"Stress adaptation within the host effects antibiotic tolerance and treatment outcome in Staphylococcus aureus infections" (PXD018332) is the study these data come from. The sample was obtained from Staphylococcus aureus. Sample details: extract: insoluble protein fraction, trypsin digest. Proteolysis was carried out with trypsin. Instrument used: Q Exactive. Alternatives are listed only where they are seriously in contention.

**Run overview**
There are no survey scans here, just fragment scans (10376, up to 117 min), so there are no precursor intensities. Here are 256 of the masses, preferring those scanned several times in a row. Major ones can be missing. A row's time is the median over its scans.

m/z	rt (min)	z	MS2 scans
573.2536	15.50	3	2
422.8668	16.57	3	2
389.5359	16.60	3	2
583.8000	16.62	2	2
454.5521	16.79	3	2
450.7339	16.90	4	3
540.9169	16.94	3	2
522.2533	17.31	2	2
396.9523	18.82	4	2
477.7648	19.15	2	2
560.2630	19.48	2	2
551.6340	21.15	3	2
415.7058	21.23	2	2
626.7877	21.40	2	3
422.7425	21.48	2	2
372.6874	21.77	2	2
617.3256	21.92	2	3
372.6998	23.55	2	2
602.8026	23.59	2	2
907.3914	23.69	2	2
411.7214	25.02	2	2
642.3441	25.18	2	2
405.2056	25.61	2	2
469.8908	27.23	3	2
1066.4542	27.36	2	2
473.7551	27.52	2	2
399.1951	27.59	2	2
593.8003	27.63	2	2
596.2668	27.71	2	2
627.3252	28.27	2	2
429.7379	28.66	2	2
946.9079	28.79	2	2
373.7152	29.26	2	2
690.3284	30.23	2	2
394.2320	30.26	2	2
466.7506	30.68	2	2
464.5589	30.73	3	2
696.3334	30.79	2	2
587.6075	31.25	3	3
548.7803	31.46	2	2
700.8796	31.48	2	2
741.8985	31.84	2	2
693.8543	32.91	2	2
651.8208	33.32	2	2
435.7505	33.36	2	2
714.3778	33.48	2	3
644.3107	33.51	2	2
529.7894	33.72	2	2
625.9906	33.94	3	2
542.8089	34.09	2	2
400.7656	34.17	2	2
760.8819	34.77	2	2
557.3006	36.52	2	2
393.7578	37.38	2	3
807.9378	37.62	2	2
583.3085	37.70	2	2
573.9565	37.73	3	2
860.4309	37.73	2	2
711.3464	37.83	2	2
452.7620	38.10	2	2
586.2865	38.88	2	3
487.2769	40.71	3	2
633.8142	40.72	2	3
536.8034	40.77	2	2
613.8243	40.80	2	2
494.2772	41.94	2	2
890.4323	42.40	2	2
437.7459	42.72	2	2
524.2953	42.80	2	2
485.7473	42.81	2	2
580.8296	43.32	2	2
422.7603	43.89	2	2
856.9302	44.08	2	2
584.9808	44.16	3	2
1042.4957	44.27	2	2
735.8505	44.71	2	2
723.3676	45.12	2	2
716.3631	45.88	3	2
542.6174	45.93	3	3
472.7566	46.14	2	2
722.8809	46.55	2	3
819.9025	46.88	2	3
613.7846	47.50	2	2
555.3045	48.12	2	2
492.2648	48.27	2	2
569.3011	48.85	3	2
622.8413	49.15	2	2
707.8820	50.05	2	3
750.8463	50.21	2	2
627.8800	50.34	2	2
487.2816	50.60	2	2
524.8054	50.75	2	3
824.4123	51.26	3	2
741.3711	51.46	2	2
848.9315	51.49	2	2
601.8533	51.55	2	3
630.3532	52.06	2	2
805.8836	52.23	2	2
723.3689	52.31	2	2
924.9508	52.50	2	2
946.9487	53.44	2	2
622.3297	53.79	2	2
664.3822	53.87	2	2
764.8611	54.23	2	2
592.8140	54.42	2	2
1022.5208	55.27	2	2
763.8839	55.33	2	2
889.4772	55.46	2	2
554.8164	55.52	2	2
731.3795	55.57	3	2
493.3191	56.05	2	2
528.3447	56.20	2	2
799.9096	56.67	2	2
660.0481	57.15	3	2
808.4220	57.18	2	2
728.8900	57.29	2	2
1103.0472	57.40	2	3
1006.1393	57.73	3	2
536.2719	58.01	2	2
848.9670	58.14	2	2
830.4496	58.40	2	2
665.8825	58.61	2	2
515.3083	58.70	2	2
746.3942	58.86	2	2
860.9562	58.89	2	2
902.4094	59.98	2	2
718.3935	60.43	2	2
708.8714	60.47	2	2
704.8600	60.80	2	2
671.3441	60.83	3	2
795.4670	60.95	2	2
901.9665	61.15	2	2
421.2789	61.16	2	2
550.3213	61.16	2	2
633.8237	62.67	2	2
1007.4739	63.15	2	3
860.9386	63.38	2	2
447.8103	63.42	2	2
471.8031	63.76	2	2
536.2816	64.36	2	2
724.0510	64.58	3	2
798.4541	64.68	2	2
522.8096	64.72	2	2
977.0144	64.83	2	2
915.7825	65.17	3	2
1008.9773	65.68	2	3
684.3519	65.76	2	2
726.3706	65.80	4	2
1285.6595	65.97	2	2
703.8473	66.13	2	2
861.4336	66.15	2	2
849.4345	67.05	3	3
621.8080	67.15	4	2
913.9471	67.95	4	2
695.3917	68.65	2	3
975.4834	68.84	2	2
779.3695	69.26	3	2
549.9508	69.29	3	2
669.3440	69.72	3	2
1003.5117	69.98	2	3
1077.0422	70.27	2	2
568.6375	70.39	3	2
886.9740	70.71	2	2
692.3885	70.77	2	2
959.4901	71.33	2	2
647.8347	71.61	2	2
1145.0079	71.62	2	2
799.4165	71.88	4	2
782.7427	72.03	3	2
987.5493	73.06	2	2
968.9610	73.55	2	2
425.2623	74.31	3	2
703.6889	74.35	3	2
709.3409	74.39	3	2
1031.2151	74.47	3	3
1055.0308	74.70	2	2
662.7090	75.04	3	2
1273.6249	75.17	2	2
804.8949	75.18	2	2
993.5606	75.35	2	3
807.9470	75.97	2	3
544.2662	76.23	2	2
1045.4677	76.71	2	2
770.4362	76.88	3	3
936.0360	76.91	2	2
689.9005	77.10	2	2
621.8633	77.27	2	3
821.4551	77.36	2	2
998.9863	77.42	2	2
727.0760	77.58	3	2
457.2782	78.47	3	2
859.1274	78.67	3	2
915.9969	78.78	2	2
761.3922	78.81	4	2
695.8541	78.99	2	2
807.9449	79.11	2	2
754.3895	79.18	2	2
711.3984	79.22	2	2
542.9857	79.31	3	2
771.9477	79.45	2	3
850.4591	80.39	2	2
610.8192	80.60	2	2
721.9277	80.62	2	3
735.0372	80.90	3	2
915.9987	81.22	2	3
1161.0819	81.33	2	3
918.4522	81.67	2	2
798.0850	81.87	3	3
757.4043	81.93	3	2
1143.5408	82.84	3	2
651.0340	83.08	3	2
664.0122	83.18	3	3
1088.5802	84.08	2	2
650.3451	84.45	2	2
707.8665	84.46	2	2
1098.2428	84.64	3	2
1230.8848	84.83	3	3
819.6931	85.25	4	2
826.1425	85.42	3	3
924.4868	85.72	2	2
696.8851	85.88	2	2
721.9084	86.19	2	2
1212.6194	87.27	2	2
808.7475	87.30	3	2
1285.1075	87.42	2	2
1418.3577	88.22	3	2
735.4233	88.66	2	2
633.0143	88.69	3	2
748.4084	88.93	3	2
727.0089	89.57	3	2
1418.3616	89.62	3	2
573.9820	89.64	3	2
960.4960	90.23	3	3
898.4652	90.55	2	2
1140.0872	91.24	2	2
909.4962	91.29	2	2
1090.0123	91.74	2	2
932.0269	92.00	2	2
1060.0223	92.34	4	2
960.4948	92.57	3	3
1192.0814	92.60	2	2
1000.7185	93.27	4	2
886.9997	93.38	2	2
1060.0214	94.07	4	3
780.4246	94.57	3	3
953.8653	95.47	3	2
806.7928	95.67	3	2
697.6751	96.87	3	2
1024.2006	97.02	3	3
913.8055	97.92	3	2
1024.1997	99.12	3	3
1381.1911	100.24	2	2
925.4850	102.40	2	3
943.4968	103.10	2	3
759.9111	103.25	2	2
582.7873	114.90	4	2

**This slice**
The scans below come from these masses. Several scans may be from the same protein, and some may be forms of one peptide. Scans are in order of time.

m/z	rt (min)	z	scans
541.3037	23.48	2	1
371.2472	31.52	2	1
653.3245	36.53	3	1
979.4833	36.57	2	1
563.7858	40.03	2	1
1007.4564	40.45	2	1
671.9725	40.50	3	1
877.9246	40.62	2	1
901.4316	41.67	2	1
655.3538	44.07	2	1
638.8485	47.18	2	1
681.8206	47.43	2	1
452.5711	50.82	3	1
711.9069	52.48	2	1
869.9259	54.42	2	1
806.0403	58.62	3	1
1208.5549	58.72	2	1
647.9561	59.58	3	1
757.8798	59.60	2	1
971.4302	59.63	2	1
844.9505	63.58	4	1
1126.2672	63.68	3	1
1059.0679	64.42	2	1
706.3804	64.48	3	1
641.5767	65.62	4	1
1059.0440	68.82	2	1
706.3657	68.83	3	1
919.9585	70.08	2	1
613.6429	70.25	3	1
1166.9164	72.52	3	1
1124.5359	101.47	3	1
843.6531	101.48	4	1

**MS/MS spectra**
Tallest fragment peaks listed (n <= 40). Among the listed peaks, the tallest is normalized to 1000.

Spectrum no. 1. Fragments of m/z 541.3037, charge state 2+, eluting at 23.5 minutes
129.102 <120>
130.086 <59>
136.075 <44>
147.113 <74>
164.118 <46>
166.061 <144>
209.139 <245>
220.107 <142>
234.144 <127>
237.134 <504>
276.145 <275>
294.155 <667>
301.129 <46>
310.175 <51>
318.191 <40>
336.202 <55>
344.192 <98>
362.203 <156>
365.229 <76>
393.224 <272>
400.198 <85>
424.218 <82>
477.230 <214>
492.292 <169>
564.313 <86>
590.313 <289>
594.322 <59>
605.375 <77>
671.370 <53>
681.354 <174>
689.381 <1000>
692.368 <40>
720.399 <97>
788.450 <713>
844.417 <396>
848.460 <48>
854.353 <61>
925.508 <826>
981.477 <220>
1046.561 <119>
Peak assignments: 147.113 y1, 234.144 y2, 362.203 y3, 477.230 y4, 590.313 y5, 689.381 y6, 788.450 y7, 925.508 y8, 294.155 b3, 393.224 b4, 492.292 b5, 605.375 b6, 720.399 b7, 848.460 b8, 130.086 y1-NH3, 344.192 y3-H2O, 671.370 y6-H2O, 276.145 b3-H2O, 129.102 a2, 365.229 a4, 209.139 VH-CO internal, 237.134 VH internal, 336.202 VHV internal
Call: GVHVVIDQSK, probability 0.99

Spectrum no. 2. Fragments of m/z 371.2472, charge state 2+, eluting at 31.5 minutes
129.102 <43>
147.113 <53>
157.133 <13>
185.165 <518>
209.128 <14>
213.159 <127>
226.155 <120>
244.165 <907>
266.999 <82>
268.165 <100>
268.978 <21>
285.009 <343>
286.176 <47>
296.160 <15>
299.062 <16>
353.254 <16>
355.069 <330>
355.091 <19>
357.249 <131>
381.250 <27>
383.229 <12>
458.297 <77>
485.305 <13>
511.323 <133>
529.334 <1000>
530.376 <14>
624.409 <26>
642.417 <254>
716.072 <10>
Peak assignments: 147.113 y1, 244.165 y2, 357.249 y3, 458.297 y4, 529.334 y5, 642.417 y6, 213.159 b2, 129.102 y1-H2O, 226.155 y2-H2O, 511.323 y5-H2O, 624.409 y6-H2O, 185.165 a2, 268.165 IAT-H2O internal, 286.176 IAT internal, 383.229 ATLP internal
Call: VIATLPK, probability 0.99

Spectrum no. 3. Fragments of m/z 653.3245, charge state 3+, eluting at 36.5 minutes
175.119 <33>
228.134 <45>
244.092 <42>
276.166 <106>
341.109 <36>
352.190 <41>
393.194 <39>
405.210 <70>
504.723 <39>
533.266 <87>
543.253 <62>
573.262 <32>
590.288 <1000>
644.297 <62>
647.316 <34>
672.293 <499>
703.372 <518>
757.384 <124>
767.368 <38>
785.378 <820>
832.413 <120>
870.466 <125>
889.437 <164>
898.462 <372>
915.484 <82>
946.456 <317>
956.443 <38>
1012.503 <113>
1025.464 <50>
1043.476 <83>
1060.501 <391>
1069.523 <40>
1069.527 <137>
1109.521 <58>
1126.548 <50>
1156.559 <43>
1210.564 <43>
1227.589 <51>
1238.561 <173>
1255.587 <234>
Peak assignments: 175.119 y1, 276.166 y2, 405.210 y3, 533.266 y4, 590.288 y5, 703.372 y6, 352.190 y6++, 832.413 y7, 889.437 y8, 946.456 y9, 1060.501 y10, 543.253 b4, 672.293 b5, 785.378 b6, 393.194 b6++, 898.462 b7, 1012.503 b8, 1069.527 b9, 1126.548 b10, 1255.587 b11, 573.262 y5-NH3, 1043.476 y10-NH3, 1156.559 y11-NH3, 767.368 b6-H2O, 1109.521 b10-NH3, 1238.561 b11-NH3, 644.297 a5, 757.384 a6, 870.466 a7, 1227.589 a11, 647.316 p-H2O+++, 228.134 LN internal, 244.092 GGE internal
Call: RQEEELLNGGEIGQETR, probability 0.99

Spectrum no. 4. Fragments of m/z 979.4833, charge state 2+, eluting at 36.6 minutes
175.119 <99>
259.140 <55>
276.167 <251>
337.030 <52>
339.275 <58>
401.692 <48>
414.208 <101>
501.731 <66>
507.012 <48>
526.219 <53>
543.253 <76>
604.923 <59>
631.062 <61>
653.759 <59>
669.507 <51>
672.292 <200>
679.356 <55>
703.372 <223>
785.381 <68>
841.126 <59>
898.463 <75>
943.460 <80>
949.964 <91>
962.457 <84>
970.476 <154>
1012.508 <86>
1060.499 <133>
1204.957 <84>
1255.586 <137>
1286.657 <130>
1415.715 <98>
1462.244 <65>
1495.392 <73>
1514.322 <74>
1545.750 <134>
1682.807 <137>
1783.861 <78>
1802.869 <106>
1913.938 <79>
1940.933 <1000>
The same neutral mass as scan 3, at another charge and at about the same time. Recurring here: that scan's b6, b7, b8, b11, y1, y2, y6 and y10.
Peak assignments: 175.119 y1, 276.167 y2, 703.372 y6, 1060.499 y10, 1286.657 y12, 1415.715 y13, 414.208 b3, 543.253 b4, 672.292 b5, 785.381 b6, 898.463 b7, 1012.508 b8, 1255.586 b11, 1682.807 b15, 1783.861 b16, 259.140 y2-NH3, 526.219 b4-NH3, 970.476 p-H2O++
Call: RQEEELLNGGEIGQETR, probability 0.99

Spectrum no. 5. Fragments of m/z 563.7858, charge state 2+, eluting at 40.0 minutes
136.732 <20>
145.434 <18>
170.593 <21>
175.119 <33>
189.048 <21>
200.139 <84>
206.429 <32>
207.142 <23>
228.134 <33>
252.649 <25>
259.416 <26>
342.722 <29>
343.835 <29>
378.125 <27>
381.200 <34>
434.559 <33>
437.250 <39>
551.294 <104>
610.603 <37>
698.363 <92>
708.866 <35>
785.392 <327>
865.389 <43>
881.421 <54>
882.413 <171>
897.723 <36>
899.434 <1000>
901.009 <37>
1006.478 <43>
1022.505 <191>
Peak assignments: 175.119 y1, 437.250 y3, 551.294 y4, 698.363 y5, 785.392 y6, 899.434 y7, 228.134 b2, 881.421 y7-H2O, 882.413 y7-NH3, 200.139 a2
Call: NLNSFNYVR, probability 0.99

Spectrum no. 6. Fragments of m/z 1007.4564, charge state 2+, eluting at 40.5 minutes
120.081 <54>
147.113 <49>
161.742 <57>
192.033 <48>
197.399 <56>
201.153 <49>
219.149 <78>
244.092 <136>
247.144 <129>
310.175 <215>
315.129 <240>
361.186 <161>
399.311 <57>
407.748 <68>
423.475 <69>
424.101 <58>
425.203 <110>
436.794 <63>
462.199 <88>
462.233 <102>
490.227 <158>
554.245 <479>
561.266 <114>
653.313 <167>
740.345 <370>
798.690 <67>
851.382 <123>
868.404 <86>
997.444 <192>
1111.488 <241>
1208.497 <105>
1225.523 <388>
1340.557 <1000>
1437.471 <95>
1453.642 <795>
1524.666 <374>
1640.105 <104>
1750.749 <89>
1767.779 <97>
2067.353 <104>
Peak assignments: 147.113 y1, 310.175 y2, 425.203 y3, 554.245 y4, 653.313 y5, 740.345 y6, 868.404 y7, 997.444 y8, 1111.488 y9, 1225.523 y10, 1340.557 y11, 1453.642 y12, 1524.666 y13, 247.144 b2, 361.186 b3, 490.227 b4, 561.266 b5, 851.382 y7-NH3, 1208.497 y10-NH3, 1750.749 y15-NH3, 219.149 a2, 462.233 a4, 244.092 NE internal, 315.129 NEA internal, 120.081 F immonium
Call: FVNEALDNNEQSVEDYK, probability 0.99

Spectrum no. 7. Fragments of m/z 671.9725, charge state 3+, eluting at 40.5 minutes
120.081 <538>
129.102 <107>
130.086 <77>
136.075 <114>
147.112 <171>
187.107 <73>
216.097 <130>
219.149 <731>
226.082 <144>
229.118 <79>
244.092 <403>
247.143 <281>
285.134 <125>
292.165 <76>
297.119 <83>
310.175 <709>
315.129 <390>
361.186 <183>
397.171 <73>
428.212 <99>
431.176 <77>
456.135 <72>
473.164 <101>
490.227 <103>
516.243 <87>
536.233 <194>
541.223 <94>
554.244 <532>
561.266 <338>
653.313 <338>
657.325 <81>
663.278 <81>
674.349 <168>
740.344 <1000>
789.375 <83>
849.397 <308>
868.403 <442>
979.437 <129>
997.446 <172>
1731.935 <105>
The same neutral mass as scan 6, in a different charge state and at about the same time. Shared peaks include scan 6's b5, y1, y2, y4, y5, y6, y7 and y8.
Peak assignments: 147.112 y1, 310.175 y2, 554.244 y4, 653.313 y5, 740.344 y6, 868.403 y7, 997.446 y8, 247.143 b2, 361.186 b3, 490.227 b4, 561.266 b5, 674.349 b6, 789.375 b7, 129.102 y1-H2O, 130.086 y1-NH3, 292.165 y2-H2O, 536.233 y4-H2O, 979.437 y8-H2O, 657.325 b6-NH3, 219.149 a2, 187.107 SV internal, 216.097 QS internal, 226.082 NE-H2O internal, 229.118 LD internal, 244.092 NE internal, 297.119 NEA-H2O internal, 315.129 NEA internal, 428.212 NEAL internal, 431.176 SVED internal, 473.164 DNNE internal, 120.081 F immonium, 136.075 Y immonium
Call: FVNEALDNNEQSVEDYK, probability 0.99

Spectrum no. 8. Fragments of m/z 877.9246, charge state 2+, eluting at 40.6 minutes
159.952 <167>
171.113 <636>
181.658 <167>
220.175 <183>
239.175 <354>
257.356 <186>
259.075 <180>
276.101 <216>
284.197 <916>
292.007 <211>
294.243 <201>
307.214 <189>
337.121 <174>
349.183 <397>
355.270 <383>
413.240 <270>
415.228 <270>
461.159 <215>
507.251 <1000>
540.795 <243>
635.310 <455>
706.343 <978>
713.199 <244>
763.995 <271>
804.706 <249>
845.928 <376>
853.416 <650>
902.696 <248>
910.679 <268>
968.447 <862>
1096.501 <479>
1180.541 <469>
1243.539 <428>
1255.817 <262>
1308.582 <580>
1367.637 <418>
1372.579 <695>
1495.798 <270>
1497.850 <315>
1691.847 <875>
Peak assignments: 349.183 y3, 507.251 y5, 635.310 y6, 706.343 y7, 853.416 y8, 968.447 y9, 1096.501 y10, 1243.539 y11, 1372.579 y12, 171.113 b2, 284.197 b3, 1308.582 y12-CH4SO, 845.928 p-CH4SO++, 276.101 M(+15.99)Q internal, 413.240 ALVE internal
Call: VALVEM(+15.99)QDFAQGTSSR, probability 0.99

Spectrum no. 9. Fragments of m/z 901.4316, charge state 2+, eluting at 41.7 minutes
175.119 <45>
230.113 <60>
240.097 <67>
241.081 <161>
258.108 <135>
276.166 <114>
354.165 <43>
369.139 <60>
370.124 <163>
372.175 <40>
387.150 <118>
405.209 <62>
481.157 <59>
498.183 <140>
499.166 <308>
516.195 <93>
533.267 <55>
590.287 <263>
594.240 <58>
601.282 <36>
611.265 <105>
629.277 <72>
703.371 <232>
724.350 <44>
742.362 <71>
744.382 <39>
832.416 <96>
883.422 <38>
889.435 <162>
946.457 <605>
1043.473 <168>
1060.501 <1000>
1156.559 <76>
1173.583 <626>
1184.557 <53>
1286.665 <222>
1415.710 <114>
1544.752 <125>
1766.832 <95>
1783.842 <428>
Against scan 3, the neutral mass is about 156.10 Da lighter. Shared peaks include scan 3's y3, y4, y5, y6, y7, y8, y9 and y10. Shifted by that mass: scan 3's b4 to 387.150 (b3 here), b5 to 516.195 (b4 here), b6 to 629.277 (b5 here), b7 to 742.362 (b6 here).
Peak assignments: 175.119 y1, 276.166 y2, 405.209 y3, 533.267 y4, 590.287 y5, 703.371 y6, 832.416 y7, 889.435 y8, 946.457 y9, 1060.501 y10, 1173.583 y11, 1286.665 y12, 1415.710 y13, 1544.752 y14, 258.108 b2, 387.150 b3, 516.195 b4, 629.277 b5, 742.362 b6, 1043.473 y10-NH3, 1156.559 y11-NH3, 240.097 b2-H2O, 241.081 b2-NH3, 369.139 b3-H2O, 370.124 b3-NH3, 498.183 b4-H2O, 499.166 b4-NH3, 611.265 b5-H2O, 724.350 b6-H2O, 230.113 a2, 601.282 a5, 354.165 EEL-H2O internal, 372.175 EEL internal
Call: QEEELLNGGEIGQETR, probability 0.99

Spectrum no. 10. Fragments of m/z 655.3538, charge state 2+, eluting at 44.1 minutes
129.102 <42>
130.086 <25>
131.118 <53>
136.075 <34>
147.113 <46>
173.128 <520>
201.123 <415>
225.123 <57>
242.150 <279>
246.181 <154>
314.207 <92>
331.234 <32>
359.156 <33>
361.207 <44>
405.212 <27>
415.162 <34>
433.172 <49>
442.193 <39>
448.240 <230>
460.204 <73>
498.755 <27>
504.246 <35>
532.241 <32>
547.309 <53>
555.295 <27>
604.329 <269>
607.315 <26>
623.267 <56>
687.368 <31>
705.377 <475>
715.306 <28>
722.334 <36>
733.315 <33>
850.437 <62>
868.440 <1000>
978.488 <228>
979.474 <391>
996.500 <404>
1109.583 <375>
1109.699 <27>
Peak assignments: 147.113 y1, 246.181 y2, 361.207 y3, 448.240 y4, 547.309 y5, 604.329 y6, 705.377 y7, 868.440 y8, 996.500 y9, 498.755 y9++, 1109.583 y10, 555.295 y10++, 201.123 b2, 314.207 b3, 129.102 y1-H2O, 130.086 y1-NH3, 687.368 y7-H2O, 850.437 y8-H2O, 978.488 y9-H2O, 979.474 y9-NH3, 173.128 a2, 242.150 IQ internal, 359.156 GVSD internal, 405.212 IQY internal, 136.075 Y immonium
Call: SIIQYTGVSDVK, probability 0.99

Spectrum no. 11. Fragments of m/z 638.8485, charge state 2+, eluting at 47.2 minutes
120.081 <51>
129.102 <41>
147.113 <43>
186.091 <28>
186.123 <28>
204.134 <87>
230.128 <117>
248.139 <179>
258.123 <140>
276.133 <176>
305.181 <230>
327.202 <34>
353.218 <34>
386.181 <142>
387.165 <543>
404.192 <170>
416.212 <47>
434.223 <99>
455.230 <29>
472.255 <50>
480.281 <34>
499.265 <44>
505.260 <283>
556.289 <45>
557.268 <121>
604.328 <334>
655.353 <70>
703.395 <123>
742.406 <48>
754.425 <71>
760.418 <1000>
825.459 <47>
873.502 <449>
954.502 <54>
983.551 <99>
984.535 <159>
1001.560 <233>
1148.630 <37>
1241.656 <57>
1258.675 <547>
Peak assignments: 147.113 y1, 204.134 y2, 305.181 y3, 434.223 y4, 505.260 y5, 604.328 y6, 703.395 y7, 760.418 y8, 873.502 y9, 1001.560 y10, 1148.630 y11, 276.133 b2, 404.192 b3, 129.102 y1-H2O, 186.123 y2-H2O, 416.212 y4-H2O, 742.406 y8-H2O, 983.551 y10-H2O, 984.535 y10-NH3, 258.123 b2-H2O, 386.181 b3-H2O, 387.165 b3-NH3, 499.265 b4-H2O, 556.289 b5-H2O, 557.268 b5-NH3, 655.353 b6-H2O, 754.425 b7-H2O, 825.459 b8-H2O, 954.502 b9-H2O, 248.139 a2, 327.202 GVVA internal, 120.081 F immonium
Call: QFQIGVVAETGK, probability 0.99

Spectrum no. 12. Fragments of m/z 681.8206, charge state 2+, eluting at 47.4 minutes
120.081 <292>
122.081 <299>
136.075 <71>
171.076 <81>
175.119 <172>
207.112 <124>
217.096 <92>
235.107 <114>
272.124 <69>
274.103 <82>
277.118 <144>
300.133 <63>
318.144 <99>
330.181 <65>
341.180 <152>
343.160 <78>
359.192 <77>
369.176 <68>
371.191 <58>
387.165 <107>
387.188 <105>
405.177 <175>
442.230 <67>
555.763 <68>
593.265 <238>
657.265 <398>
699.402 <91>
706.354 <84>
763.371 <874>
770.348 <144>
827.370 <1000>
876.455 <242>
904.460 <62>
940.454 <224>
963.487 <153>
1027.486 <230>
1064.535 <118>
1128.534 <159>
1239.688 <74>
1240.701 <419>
Peak assignments: 175.119 y1, 657.265 y5, 770.348 y6, 827.370 y7, 940.454 y8, 1027.486 y9, 1128.534 y10, 235.107 b2, 593.265 y5-CH4SO, 706.354 y6-CH4SO, 763.371 y7-CH4SO, 876.455 y8-CH4SO, 963.487 y9-CH4SO, 1064.535 y10-CH4SO, 555.763 y10-H2O++, 217.096 b2-H2O, 318.144 b3-H2O, 405.177 b4-H2O, 207.112 a2, 359.192 TSIG internal, 120.081 F immonium, 136.075 Y immonium
Call: FSTSIGLGM(+15.99)YDR, probability 0.99

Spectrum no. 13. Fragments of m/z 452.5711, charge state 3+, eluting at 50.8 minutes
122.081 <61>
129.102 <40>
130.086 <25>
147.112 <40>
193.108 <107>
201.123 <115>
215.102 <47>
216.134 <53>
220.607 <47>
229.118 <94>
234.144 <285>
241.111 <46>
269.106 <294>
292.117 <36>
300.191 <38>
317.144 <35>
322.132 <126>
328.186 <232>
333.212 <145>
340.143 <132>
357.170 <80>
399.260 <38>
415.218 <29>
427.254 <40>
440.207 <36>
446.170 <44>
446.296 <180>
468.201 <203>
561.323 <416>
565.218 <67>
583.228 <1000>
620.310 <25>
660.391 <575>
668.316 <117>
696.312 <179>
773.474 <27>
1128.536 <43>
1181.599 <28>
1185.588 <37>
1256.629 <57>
Peak assignments: 147.112 y1, 234.144 y2, 333.212 y3, 446.296 y4, 561.323 y5, 660.391 y6, 773.474 y7, 269.106 b2, 340.143 b3, 468.201 b4, 583.228 b5, 292.117 b5++, 696.312 b6, 129.102 y1-H2O, 130.086 y1-NH3, 216.134 y2-H2O, 322.132 b3-H2O, 565.218 b5-H2O, 241.111 a2, 440.207 a4, 668.316 a6, 201.123 DI-CO internal, 215.102 VD internal, 229.118 DI internal, 300.191 LVS internal, 328.186 DIV internal, 415.218 DLVS internal, 427.254 VDLV internal, 446.170 MAQD internal
Call: HMAQDIVDLVSK, probability 0.99

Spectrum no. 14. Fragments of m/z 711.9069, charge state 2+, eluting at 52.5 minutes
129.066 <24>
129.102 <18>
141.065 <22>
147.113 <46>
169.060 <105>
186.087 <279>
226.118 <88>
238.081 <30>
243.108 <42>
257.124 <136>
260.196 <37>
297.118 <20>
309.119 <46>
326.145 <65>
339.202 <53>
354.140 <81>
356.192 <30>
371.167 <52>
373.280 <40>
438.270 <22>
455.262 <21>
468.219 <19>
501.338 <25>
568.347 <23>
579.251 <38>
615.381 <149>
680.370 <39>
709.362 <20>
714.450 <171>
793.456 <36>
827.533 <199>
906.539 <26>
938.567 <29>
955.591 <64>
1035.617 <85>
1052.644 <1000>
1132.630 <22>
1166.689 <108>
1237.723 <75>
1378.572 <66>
Peak assignments: 147.113 y1, 260.196 y2, 373.280 y3, 501.338 y4, 615.381 y5, 714.450 y6, 827.533 y7, 955.591 y8, 1052.644 y9, 1166.689 y10, 1237.723 y11, 186.087 b2, 257.124 b3, 371.167 b4, 468.219 b5, 709.362 b7, 129.102 y1-H2O, 938.567 y8-NH3, 1035.617 y9-NH3, 169.060 b2-NH3, 354.140 b4-NH3, 579.251 b6-NH3, 226.118 PQ internal, 243.108 NQ internal, 339.202 PQL internal, 356.192 NQL internal, 438.270 PQLV internal, 455.262 QLVN internal, 680.370 PQLVNQ internal
Call: GQANPQLVNQLLK, probability 0.99

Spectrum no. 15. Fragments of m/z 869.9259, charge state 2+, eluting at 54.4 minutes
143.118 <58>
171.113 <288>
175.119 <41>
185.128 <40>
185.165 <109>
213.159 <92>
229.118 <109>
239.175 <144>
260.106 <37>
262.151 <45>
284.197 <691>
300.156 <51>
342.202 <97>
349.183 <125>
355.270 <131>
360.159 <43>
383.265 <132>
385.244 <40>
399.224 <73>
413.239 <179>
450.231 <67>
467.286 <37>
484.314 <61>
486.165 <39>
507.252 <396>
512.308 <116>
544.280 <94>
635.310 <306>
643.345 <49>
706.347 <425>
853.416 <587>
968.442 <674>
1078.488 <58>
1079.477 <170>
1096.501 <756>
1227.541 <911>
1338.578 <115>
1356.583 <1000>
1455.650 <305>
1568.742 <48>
Against scan 8, this peptide measures about 16.00 Da lighter. The peaks in common include that scan's b3, y3, y5, y6, y7, y8, y9 and y10. Shifted by that mass: that scan's y11 to 1227.541, y12 to 1356.583.
Peak assignments: 175.119 y1, 262.151 y2, 349.183 y3, 450.231 y4, 507.252 y5, 635.310 y6, 706.347 y7, 853.416 y8, 968.442 y9, 1096.501 y10, 1227.541 y11, 1356.583 y12, 1455.650 y13, 1568.742 y14, 171.113 b2, 284.197 b3, 383.265 b4, 512.308 b5, 643.345 b6, 1078.488 y10-H2O, 1079.477 y10-NH3, 1338.578 y12-H2O, 143.118 a2, 355.270 a4, 484.314 a5, 185.128 AL internal, 185.165 LV-CO internal, 213.159 LV internal, 229.118 VE internal, 260.106 MQ internal, 342.202 LVE internal, 360.159 VEM internal, 413.239 ALVE internal
Call: VALVEMQDFAQGTSSR, probability 0.99

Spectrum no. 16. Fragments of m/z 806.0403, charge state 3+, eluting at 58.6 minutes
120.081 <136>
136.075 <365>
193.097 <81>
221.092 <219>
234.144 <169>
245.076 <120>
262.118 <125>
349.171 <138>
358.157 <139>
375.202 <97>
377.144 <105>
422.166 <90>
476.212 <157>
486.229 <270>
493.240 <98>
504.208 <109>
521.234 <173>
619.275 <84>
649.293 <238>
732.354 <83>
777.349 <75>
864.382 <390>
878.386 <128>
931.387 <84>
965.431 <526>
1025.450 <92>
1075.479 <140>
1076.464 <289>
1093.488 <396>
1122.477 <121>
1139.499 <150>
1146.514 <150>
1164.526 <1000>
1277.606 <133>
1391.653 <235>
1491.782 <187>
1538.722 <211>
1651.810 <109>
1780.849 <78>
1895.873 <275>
Peak assignments: 234.144 y2, 349.171 y3, 486.229 y4, 649.293 y5, 777.349 y6, 864.382 y7, 965.431 y8, 1093.488 y9, 1164.526 y10, 1277.606 y11, 1391.653 y12, 1538.722 y13, 1651.810 y14, 1780.849 y15, 1895.873 y16, 221.092 b2, 422.166 b4, 521.234 b5, 878.386 b8, 1025.450 b9, 1139.499 b10, 1075.479 y9-H2O, 1076.464 y9-NH3, 1146.514 y10-H2O, 504.208 b5-NH3, 1122.477 b10-NH3, 193.097 a2, 493.240 a5, 245.076 DE internal, 262.118 FN internal, 358.157 DEL internal, 375.202 LFN internal, 120.081 F immonium, 136.075 Y immonium
Call: YGSNVDELFNIAQTSQYHDSK, probability 0.99

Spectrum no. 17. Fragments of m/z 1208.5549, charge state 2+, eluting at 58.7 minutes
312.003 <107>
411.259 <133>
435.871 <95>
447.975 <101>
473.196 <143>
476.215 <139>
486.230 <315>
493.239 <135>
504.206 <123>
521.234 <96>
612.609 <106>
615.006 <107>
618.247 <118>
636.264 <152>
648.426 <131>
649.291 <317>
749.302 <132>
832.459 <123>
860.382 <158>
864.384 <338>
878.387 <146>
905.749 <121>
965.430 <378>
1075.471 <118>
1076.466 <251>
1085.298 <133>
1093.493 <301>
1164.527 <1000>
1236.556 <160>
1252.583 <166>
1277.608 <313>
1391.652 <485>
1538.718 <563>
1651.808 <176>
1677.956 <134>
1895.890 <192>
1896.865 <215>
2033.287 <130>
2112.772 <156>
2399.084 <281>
The same neutral mass as scan 16, at another charge and at about the same time. The peaks in common include that scan's y8, y9, y10, y11, y12, y13, y14 and y16.
Peak assignments: 486.230 y4, 649.291 y5, 864.384 y7, 965.430 y8, 1093.493 y9, 1164.527 y10, 1277.608 y11, 1391.652 y12, 1538.718 y13, 1651.808 y14, 1895.890 y16, 521.234 b5, 636.264 b6, 878.387 b8, 1252.583 b11, 1075.471 y9-H2O, 1076.466 y9-NH3, 504.206 b5-NH3, 618.247 b6-H2O, 860.382 b8-H2O, 493.239 a5
Call: YGSNVDELFNIAQTSQYHDSK, probability 0.99

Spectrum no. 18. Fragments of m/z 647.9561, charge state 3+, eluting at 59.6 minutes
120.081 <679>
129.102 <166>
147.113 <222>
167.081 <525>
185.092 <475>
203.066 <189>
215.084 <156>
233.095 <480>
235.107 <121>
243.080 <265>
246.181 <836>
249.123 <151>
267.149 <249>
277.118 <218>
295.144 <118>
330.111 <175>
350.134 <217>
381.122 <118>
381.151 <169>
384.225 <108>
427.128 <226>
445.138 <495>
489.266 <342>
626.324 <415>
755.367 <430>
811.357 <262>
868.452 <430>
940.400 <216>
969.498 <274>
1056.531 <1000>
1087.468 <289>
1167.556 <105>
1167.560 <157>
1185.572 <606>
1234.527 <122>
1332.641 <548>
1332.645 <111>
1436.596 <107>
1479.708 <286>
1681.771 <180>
Peak assignments: 147.113 y1, 246.181 y2, 489.266 y5, 626.324 y6, 755.367 y7, 868.452 y8, 969.498 y9, 1056.531 y10, 1185.572 y11, 1332.641 y12, 1479.708 y13, 1681.771 y15, 129.102 y1-H2O, 1167.560 y11-H2O, 243.080 b2-H2O, 330.111 b3-H2O, 445.138 b4-H2O, 233.095 a2, 203.066 SD internal, 249.123 FE-CO internal, 267.149 FF-CO internal, 277.118 FE internal, 295.144 FF internal, 350.134 SDF internal, 381.151 HGAD internal, 120.081 F immonium
Call: EMSDFFESTIEHGADVK, probability 0.99

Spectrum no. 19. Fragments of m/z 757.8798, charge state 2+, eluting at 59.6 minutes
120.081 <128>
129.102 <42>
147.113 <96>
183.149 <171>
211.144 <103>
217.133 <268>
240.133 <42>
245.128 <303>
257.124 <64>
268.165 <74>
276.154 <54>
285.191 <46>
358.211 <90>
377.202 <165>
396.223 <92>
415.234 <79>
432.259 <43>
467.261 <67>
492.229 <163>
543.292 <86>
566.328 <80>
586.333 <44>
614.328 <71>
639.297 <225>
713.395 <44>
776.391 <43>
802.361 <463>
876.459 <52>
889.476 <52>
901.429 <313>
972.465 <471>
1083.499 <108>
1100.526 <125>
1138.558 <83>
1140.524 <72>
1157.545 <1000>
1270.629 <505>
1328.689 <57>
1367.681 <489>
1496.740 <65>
Peak assignments: 147.113 y1, 276.154 y2, 377.202 y3, 492.229 y4, 639.297 y5, 802.361 y6, 901.429 y7, 972.465 y8, 1100.526 y9, 1157.545 y10, 1270.629 y11, 1367.681 y12, 245.128 b2, 358.211 b3, 415.234 b4, 543.292 b5, 614.328 b6, 713.395 b7, 876.459 b8, 1138.558 b10, 129.102 y1-H2O, 1083.499 y9-NH3, 1140.524 y10-NH3, 217.133 a2, 586.333 a6, 183.149 PL-CO internal, 211.144 PL internal, 257.124 GQA internal, 268.165 PLG internal, 396.223 PLGQ internal, 467.261 PLGQA internal, 566.328 PLGQAV internal, 120.081 F immonium
Call: FPLGQAVYFDTEK, probability 0.99

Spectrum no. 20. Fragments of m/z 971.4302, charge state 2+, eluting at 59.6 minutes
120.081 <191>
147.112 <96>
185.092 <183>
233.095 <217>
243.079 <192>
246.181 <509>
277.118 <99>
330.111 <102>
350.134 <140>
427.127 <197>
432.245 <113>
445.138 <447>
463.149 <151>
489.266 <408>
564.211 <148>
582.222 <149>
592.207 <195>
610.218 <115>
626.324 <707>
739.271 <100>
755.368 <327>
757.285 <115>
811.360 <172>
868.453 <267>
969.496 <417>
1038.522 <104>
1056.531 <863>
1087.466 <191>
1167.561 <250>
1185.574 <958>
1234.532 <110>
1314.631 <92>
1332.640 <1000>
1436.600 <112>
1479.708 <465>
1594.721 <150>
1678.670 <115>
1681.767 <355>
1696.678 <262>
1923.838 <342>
Same neutral mass as scan 18, in a different charge state and at about the same time. The peaks in common include scan 18's y7, y8, y9, y10, y11, y12, y13 and y15.
Peak assignments: 147.112 y1, 246.181 y2, 432.245 y4, 489.266 y5, 626.324 y6, 755.368 y7, 868.453 y8, 969.496 y9, 1056.531 y10, 1185.574 y11, 1332.640 y12, 1479.708 y13, 1681.767 y15, 463.149 b4, 610.218 b5, 757.285 b6, 1696.678 b15, 1038.522 y10-H2O, 1167.561 y11-H2O, 1314.631 y12-H2O, 243.079 b2-H2O, 330.111 b3-H2O, 445.138 b4-H2O, 592.207 b5-H2O, 739.271 b6-H2O, 1678.670 b15-H2O, 233.095 a2, 582.222 a5, 277.118 FE internal, 350.134 SDF internal, 120.081 F immonium
Call: EMSDFFESTIEHGADVK, probability 0.99

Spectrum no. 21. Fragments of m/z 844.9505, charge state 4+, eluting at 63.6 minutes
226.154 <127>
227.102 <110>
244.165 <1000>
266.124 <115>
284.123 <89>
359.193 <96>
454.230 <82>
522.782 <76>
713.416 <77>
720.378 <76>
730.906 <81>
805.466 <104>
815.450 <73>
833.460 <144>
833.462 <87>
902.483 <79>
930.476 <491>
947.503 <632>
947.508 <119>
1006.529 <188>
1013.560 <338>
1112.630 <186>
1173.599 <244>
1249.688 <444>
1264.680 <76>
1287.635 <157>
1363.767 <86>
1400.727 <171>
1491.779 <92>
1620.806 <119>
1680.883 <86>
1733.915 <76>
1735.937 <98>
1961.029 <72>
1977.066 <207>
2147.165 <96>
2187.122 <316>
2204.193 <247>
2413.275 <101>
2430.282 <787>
Peak assignments: 244.165 y2, 359.193 y3, 713.416 y6, 1013.560 y9, 1112.630 y10, 1249.688 y11, 1977.066 y18, 2147.165 y20, 2204.193 y21, 2430.282 y23, 266.124 b2, 720.378 b6, 833.462 b7, 947.508 b8, 522.782 b9++, 1173.599 b10, 1287.635 b12, 1400.727 b13, 226.154 y2-H2O, 2413.275 y23-NH3, 815.450 b7-H2O, 930.476 b8-NH3, 805.466 a7, 227.102 PE internal, 284.123 PEG internal, 454.230 LNPE internal
Call: HQKPTQLNPEGGILETEAAIHVSNVQLLDPK, probability 0.99

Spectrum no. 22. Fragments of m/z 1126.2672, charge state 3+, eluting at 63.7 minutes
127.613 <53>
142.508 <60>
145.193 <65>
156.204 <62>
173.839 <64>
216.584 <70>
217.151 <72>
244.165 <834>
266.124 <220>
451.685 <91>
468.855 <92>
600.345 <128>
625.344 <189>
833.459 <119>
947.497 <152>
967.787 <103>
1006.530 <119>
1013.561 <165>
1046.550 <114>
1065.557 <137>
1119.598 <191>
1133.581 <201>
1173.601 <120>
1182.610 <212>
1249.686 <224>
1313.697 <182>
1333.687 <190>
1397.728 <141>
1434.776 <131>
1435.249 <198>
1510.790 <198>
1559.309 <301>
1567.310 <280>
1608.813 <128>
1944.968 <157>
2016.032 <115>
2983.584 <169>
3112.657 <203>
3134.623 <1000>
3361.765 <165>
The same neutral mass as scan 21, in a different charge state and at about the same time. The peaks in common include that scan's b2, b7, b8, b10, y2, y9 and y11.
Peak assignments: 244.165 y2, 1013.561 y9, 1249.686 y11, 625.344 y11++, 2983.584 y28, 266.124 b2, 833.459 b7, 947.497 b8, 1173.601 b10, 1182.610 b22++, 1567.310 b29++, 1435.249 y27-NH3++
Call: HQKPTQLNPEGGILETEAAIHVSNVQLLDPK, probability 0.90

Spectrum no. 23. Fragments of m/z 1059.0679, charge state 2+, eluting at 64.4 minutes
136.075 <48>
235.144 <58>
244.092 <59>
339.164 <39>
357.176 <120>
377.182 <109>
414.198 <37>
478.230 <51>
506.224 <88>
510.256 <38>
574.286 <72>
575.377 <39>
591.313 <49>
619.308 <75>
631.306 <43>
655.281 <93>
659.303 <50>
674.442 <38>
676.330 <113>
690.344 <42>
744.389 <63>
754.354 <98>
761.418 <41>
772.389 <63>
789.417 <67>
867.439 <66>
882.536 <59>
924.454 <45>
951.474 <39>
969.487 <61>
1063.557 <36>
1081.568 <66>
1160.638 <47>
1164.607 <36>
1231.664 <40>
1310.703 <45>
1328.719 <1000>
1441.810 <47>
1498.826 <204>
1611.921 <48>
Peak assignments: 575.377 y5, 674.442 y6, 882.536 y8, 1160.638 y10, 1231.664 y11, 1328.719 y12, 1441.810 y13, 1498.826 y14, 1611.921 y15, 377.182 b3, 506.224 b4, 619.308 b5, 676.330 b6, 789.417 b7, 1310.703 y12-H2O, 659.303 b6-NH3, 772.389 b7-NH3, 235.144 a2, 478.230 a4, 591.313 a5, 761.418 a7, 244.092 NE internal, 339.164 NEL-H2O internal, 357.176 NEL internal, 414.198 NELG internal, 655.281 PAYDAH internal, 136.075 Y immonium
Call: YVNELGLPAYDAHVLTLTK, probability 0.99

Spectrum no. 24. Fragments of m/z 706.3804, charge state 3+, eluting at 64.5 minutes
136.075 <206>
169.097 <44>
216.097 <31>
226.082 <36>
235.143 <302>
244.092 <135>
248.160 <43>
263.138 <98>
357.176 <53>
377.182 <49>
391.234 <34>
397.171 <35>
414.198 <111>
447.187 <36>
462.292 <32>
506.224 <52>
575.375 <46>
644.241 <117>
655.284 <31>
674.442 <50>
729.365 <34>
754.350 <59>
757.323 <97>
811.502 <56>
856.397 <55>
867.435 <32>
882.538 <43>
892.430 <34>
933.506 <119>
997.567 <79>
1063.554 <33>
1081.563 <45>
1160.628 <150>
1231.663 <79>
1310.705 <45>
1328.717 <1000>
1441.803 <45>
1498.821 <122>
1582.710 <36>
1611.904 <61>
Same neutral mass as scan 23, in a different charge state and at about the same time. The peaks in common include that scan's y6, y8, y10, y11, y12, y13, y14 and y15.
Peak assignments: 248.160 y2, 462.292 y4, 575.375 y5, 674.442 y6, 811.502 y7, 882.538 y8, 997.567 y9, 1160.628 y10, 1231.663 y11, 1328.717 y12, 1441.803 y13, 1498.821 y14, 1611.904 y15, 263.138 b2, 377.182 b3, 506.224 b4, 1310.705 y12-H2O, 235.143 a2, 169.097 PA internal, 216.097 NE-CO internal, 226.082 NE-H2O internal, 244.092 NE internal, 357.176 NEL internal, 414.198 NELG internal, 447.187 PAYD internal, 655.284 PAYDAH internal, 136.075 Y immonium
Call: YVNELGLPAYDAHVLTLTK, probability 0.99

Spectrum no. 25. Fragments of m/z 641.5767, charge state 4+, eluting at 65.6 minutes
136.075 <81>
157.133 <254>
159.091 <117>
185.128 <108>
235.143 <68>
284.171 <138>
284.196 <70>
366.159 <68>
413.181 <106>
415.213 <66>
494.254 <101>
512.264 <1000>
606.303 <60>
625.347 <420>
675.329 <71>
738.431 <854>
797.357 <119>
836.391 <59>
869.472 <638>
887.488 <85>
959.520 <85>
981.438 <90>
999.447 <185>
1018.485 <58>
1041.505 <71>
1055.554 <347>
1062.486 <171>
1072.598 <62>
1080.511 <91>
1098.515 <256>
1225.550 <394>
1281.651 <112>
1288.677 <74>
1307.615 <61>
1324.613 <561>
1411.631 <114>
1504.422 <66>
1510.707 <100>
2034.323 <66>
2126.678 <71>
Peak assignments: 284.171 y2, 415.213 y3, 512.264 y4, 625.347 y5, 738.431 y6, 869.472 y7, 1055.554 y8, 1281.651 y10, 185.128 b2, 284.196 b3, 494.254 y4-H2O, 157.133 a2, 366.159 PMH internal, 413.181 PEW internal, 136.075 Y immonium, 159.091 W immonium
Call: AIVYENGPHVTTPEWMLLPMHK, probability 0.99

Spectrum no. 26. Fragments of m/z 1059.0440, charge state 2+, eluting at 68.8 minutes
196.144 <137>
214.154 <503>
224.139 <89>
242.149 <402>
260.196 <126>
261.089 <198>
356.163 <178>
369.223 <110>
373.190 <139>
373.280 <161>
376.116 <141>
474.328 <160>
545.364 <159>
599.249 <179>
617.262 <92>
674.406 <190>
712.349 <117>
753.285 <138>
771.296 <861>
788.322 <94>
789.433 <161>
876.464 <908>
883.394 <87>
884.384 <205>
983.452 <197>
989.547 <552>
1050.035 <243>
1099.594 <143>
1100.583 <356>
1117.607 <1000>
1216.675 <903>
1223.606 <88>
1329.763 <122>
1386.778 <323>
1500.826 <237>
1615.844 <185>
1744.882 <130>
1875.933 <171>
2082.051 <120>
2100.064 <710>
Peak assignments: 260.196 y2, 373.280 y3, 474.328 y4, 545.364 y5, 674.406 y6, 789.433 y7, 876.464 y8, 989.547 y9, 1117.607 y10, 1216.675 y11, 1329.763 y12, 1386.778 y13, 1500.826 y14, 1615.844 y15, 1744.882 y16, 1875.933 y17, 242.149 b2, 373.190 b3, 617.262 b5, 788.322 b7, 1099.594 y10-H2O, 1100.583 y10-NH3, 224.139 b2-H2O, 356.163 b3-NH3, 599.249 b5-H2O, 771.296 b7-NH3, 883.394 b8-H2O, 884.384 b8-NH3, 983.452 b9-NH3, 1223.606 b11-H2O, 214.154 a2, 1050.035 p-H2O++, 261.089 ME internal, 376.116 MED internal
Call: QIMEDNGLVQISDEATLLK, probability 0.99

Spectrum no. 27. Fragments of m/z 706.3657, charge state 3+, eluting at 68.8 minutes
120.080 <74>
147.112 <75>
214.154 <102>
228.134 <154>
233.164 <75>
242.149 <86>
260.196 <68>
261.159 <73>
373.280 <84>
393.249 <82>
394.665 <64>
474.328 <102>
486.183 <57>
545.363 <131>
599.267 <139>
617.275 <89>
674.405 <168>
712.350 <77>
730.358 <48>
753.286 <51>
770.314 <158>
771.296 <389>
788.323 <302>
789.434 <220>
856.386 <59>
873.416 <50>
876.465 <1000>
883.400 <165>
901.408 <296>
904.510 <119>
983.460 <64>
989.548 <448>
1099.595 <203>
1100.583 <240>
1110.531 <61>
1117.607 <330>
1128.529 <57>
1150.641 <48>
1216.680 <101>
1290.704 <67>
Same neutral mass as scan 26, at another charge and at about the same time. The peaks in common include scan 26's y4, y5, y6, y7, y8, y9, y10 and y11.
Peak assignments: 147.112 y1, 260.196 y2, 373.280 y3, 474.328 y4, 545.363 y5, 674.405 y6, 789.434 y7, 876.465 y8, 989.548 y9, 1117.607 y10, 1216.680 y11, 242.149 b2, 788.323 b7, 901.408 b8, 1128.529 b10, 1099.595 y10-H2O, 1100.583 y10-NH3, 770.314 b7-H2O, 771.296 b7-NH3, 883.400 b8-H2O, 1110.531 b10-H2O, 214.154 a2, 873.416 a8, 228.134 VQ internal
Call: QIMEDNGLVQISDEATLLK, probability 0.99

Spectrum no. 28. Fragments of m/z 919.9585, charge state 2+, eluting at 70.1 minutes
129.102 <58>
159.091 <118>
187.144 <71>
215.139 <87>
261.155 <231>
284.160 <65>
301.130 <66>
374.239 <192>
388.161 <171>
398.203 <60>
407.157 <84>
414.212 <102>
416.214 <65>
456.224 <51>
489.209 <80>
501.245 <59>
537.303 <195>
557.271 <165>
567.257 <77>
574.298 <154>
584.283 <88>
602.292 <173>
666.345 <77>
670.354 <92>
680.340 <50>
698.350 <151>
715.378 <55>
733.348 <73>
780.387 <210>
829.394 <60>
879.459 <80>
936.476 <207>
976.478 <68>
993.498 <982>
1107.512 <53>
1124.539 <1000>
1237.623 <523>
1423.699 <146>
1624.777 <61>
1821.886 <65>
Peak assignments: 261.155 y2, 374.239 y3, 537.303 y4, 666.345 y5, 780.387 y6, 879.459 y7, 936.476 y8, 993.498 y9, 1124.539 y10, 1237.623 y11, 1423.699 y12, 1624.777 y14, 215.139 b2, 416.214 b4, 602.292 b5, 715.378 b6, 129.102 y1-H2O, 976.478 y9-NH3, 1107.512 y10-NH3, 284.160 b3-H2O, 398.203 b4-H2O, 584.283 b5-H2O, 698.350 b6-NH3, 829.394 b7-NH3, 187.144 a2, 574.298 a5, 301.130 NW internal, 388.161 SNW internal, 407.157 NEY internal, 414.212 NWL internal, 489.209 TSNW internal, 501.245 SNWL internal, 159.091 W immonium
Call: LTSNWLMGGVNEYLNK, probability 0.99

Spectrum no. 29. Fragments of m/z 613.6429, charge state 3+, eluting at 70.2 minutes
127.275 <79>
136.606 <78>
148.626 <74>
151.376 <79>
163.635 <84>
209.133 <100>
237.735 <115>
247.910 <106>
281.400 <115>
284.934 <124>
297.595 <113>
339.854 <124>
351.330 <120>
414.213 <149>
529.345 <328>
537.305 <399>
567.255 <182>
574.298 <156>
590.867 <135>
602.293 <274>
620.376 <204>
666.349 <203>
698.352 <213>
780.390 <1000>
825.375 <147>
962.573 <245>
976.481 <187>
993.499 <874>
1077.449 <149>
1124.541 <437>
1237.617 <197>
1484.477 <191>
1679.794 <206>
Same neutral mass as scan 28, at another charge and at about the same time. Shared peaks include that scan's b5, y4, y5, y6, y9, y10 and y11.
Peak assignments: 537.305 y4, 666.349 y5, 780.390 y6, 993.499 y9, 1124.541 y10, 1237.617 y11, 602.293 b5, 976.481 y9-NH3, 698.352 b6-NH3, 574.298 a5, 414.213 NWL internal
Call: LTSNWLMGGVNEYLNK, probability 0.90

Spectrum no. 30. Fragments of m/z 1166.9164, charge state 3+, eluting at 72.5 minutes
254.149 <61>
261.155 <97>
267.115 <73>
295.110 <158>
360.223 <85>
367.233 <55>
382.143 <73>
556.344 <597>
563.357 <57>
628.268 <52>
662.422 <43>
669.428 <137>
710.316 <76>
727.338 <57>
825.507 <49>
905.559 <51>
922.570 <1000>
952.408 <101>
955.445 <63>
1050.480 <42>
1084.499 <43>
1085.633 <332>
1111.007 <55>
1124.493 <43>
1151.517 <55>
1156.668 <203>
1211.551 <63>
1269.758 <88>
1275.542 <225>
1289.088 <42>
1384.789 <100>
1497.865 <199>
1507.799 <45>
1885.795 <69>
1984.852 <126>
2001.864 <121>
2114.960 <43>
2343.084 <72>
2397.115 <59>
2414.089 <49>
Peak assignments: 261.155 y2, 360.223 y3, 556.344 y5, 669.428 y6, 922.570 y9, 1085.633 y10, 1156.668 y11, 1269.758 y12, 1384.789 y13, 1497.865 y14, 295.110 b2, 382.143 b3, 1275.542 b12, 2001.864 b19, 2114.960 b20, 2343.084 b22, 2414.089 b23, 1289.088 b24++, 1211.551 b12-CH4SO, 1984.852 b19-NH3, 267.115 a2, 254.149 PGV internal, 367.233 PGVL internal, 563.357 PGVLPV internal, 628.268 PNSNTN internal
Call: M(+15.99)FSPSPAHFGAEPNSNTNVIDLAYPGVLPVVNK, probability 0.90

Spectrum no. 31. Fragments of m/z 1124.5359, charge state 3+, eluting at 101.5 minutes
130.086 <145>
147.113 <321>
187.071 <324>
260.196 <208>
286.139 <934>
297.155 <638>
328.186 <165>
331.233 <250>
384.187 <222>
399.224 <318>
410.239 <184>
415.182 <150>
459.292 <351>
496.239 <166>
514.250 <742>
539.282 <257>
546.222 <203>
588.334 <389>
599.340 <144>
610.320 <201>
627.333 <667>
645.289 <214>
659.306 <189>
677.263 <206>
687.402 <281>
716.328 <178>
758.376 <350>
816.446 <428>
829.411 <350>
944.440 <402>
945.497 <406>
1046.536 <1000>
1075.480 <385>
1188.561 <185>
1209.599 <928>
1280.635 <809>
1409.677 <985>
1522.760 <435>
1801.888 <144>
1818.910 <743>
Peak assignments: 147.113 y1, 260.196 y2, 331.233 y3, 459.292 y4, 588.334 y5, 687.402 y6, 816.446 y7, 1046.536 y9, 1209.599 y10, 1280.635 y11, 1409.677 y12, 1522.760 y13, 1818.910 y16, 187.071 b2, 286.139 b3, 399.224 b4, 514.250 b5, 627.333 b6, 758.376 b7, 829.411 b8, 944.440 b9, 1075.480 b10, 1188.561 b11, 130.086 y1-NH3, 1801.888 y16-NH3, 496.239 b5-H2O, 599.340 a6, 297.155 PAQ internal, 328.186 VID internal, 384.187 SPAQ internal, 410.239 PAQI internal, 539.282 PAQIE internal, 610.320 PAQIEA internal
Call: DAVIDIMADMLDYSPAQIEAYTEEVEQAIK, probability 0.99

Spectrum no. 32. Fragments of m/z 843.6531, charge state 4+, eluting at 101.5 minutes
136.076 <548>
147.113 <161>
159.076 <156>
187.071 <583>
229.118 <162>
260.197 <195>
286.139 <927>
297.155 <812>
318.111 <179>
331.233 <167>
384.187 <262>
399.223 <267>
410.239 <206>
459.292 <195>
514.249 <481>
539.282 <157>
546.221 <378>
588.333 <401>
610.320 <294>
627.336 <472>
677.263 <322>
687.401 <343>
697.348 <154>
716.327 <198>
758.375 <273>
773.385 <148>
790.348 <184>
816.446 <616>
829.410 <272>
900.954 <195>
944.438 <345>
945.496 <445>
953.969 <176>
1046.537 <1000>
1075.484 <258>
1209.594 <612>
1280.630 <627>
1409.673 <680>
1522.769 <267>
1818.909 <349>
Same neutral mass as scan 31, in a different charge state and at about the same time. Shared peaks include scan 31's y6, y7, y9, y10, y11, y12, y13 and y16.
Peak assignments: 147.113 y1, 260.197 y2, 331.233 y3, 459.292 y4, 588.333 y5, 687.401 y6, 816.446 y7, 945.496 y8, 1046.537 y9, 1209.594 y10, 1280.630 y11, 1409.673 y12, 1522.769 y13, 1818.909 y16, 187.071 b2, 286.139 b3, 399.223 b4, 514.249 b5, 627.336 b6, 758.375 b7, 829.410 b8, 944.438 b9, 1075.484 b10, 900.954 y16-H2O++, 159.076 a2, 229.118 ID internal, 297.155 PAQ internal, 318.111 MAD internal, 384.187 SPAQ internal, 410.239 PAQI internal, 539.282 PAQIE internal, 610.320 PAQIEA internal, 136.076 Y immonium
Call: DAVIDIMADMLDYSPAQIEAYTEEVEQAIK, probability 0.99

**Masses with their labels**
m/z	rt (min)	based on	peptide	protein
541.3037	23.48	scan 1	GVHVVIDQSK	glpD
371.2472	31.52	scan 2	VIATLPK	rplX
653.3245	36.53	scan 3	RQEEELLNGGEIGQETR	gatB
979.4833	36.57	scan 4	RQEEELLNGGEIGQETR	gatB
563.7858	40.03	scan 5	NLNSFNYVR	gatB
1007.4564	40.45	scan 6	FVNEALDNNEQSVEDYK	gatB
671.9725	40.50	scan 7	FVNEALDNNEQSVEDYK	gatB
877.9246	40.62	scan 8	VALVEM(+15.99)QDFAQGTSSR	glpD
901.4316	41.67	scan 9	QEEELLNGGEIGQETR	gatB
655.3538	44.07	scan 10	SIIQYTGVSDVK	gatB
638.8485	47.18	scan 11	QFQIGVVAETGK	glpD
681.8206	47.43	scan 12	FSTSIGLGM(+15.99)YDR	glpD
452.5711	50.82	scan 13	HMAQDIVDLVSK	glpD
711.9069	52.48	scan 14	GQANPQLVNQLLK	gatB
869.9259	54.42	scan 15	VALVEMQDFAQGTSSR	glpD
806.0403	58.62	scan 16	YGSNVDELFNIAQTSQYHDSK	glpD
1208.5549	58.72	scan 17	YGSNVDELFNIAQTSQYHDSK	glpD
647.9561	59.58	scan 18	EMSDFFESTIEHGADVK	gatB
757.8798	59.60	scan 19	FPLGQAVYFDTEK	glpD
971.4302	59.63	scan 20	EMSDFFESTIEHGADVK	gatB
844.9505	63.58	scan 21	HQKPTQLNPEGGILETEAAIHVSNVQLLDPK	rplX
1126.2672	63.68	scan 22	HQKPTQLNPEGGILETEAAIHVSNVQLLDPK	rplX
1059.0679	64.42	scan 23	YVNELGLPAYDAHVLTLTK	gatB
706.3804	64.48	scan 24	YVNELGLPAYDAHVLTLTK	gatB
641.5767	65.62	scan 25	AIVYENGPHVTTPEWMLLPMHK	glpD
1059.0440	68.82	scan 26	QIMEDNGLVQISDEATLLK	gatB
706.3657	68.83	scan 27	QIMEDNGLVQISDEATLLK	gatB
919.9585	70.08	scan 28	LTSNWLMGGVNEYLNK	gatB
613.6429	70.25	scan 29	LTSNWLMGGVNEYLNK	gatB
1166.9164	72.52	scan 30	M(+15.99)FSPSPAHFGAEPNSNTNVIDLAYPGVLPVVNK	gatB
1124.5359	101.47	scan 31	DAVIDIMADMLDYSPAQIEAYTEEVEQAIK	glpD
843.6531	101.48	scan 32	DAVIDIMADMLDYSPAQIEAYTEEVEQAIK	glpD

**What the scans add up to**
- Scans 1, 8, 11, 12, 13, 15, 16, 17, 19, 25, 31 and 32: 9 peptides of Aerobic glycerol-3-phosphate dehydrogenase (glpD, Q99UH2). These scans cover residues 45-60, 74-85, 88-109, 116-127, 254-276, 381-392, 451-471 and 515-544 of its 557 residues.
- Scans 2, 21 and 22: 2 peptides of Large ribosomal subunit protein uL24 (rplX, P60734). These scans cover residues 23-29 and 44-74 of its 105 residues.
- Scans 3, 4, 5, 6, 7, 9, 10, 14, 18, 20, 23, 24, 26, 27, 28, 29 and 30: 11 peptides of Aspartyl/glutamyl-tRNA(Asn/Gln) amidotransferase subunit B (gatB, P64201). These scans cover residues 21-53, 172-183, 213-221, 230-246, 303-354, 402-437 and 457-469 of its 475 residues.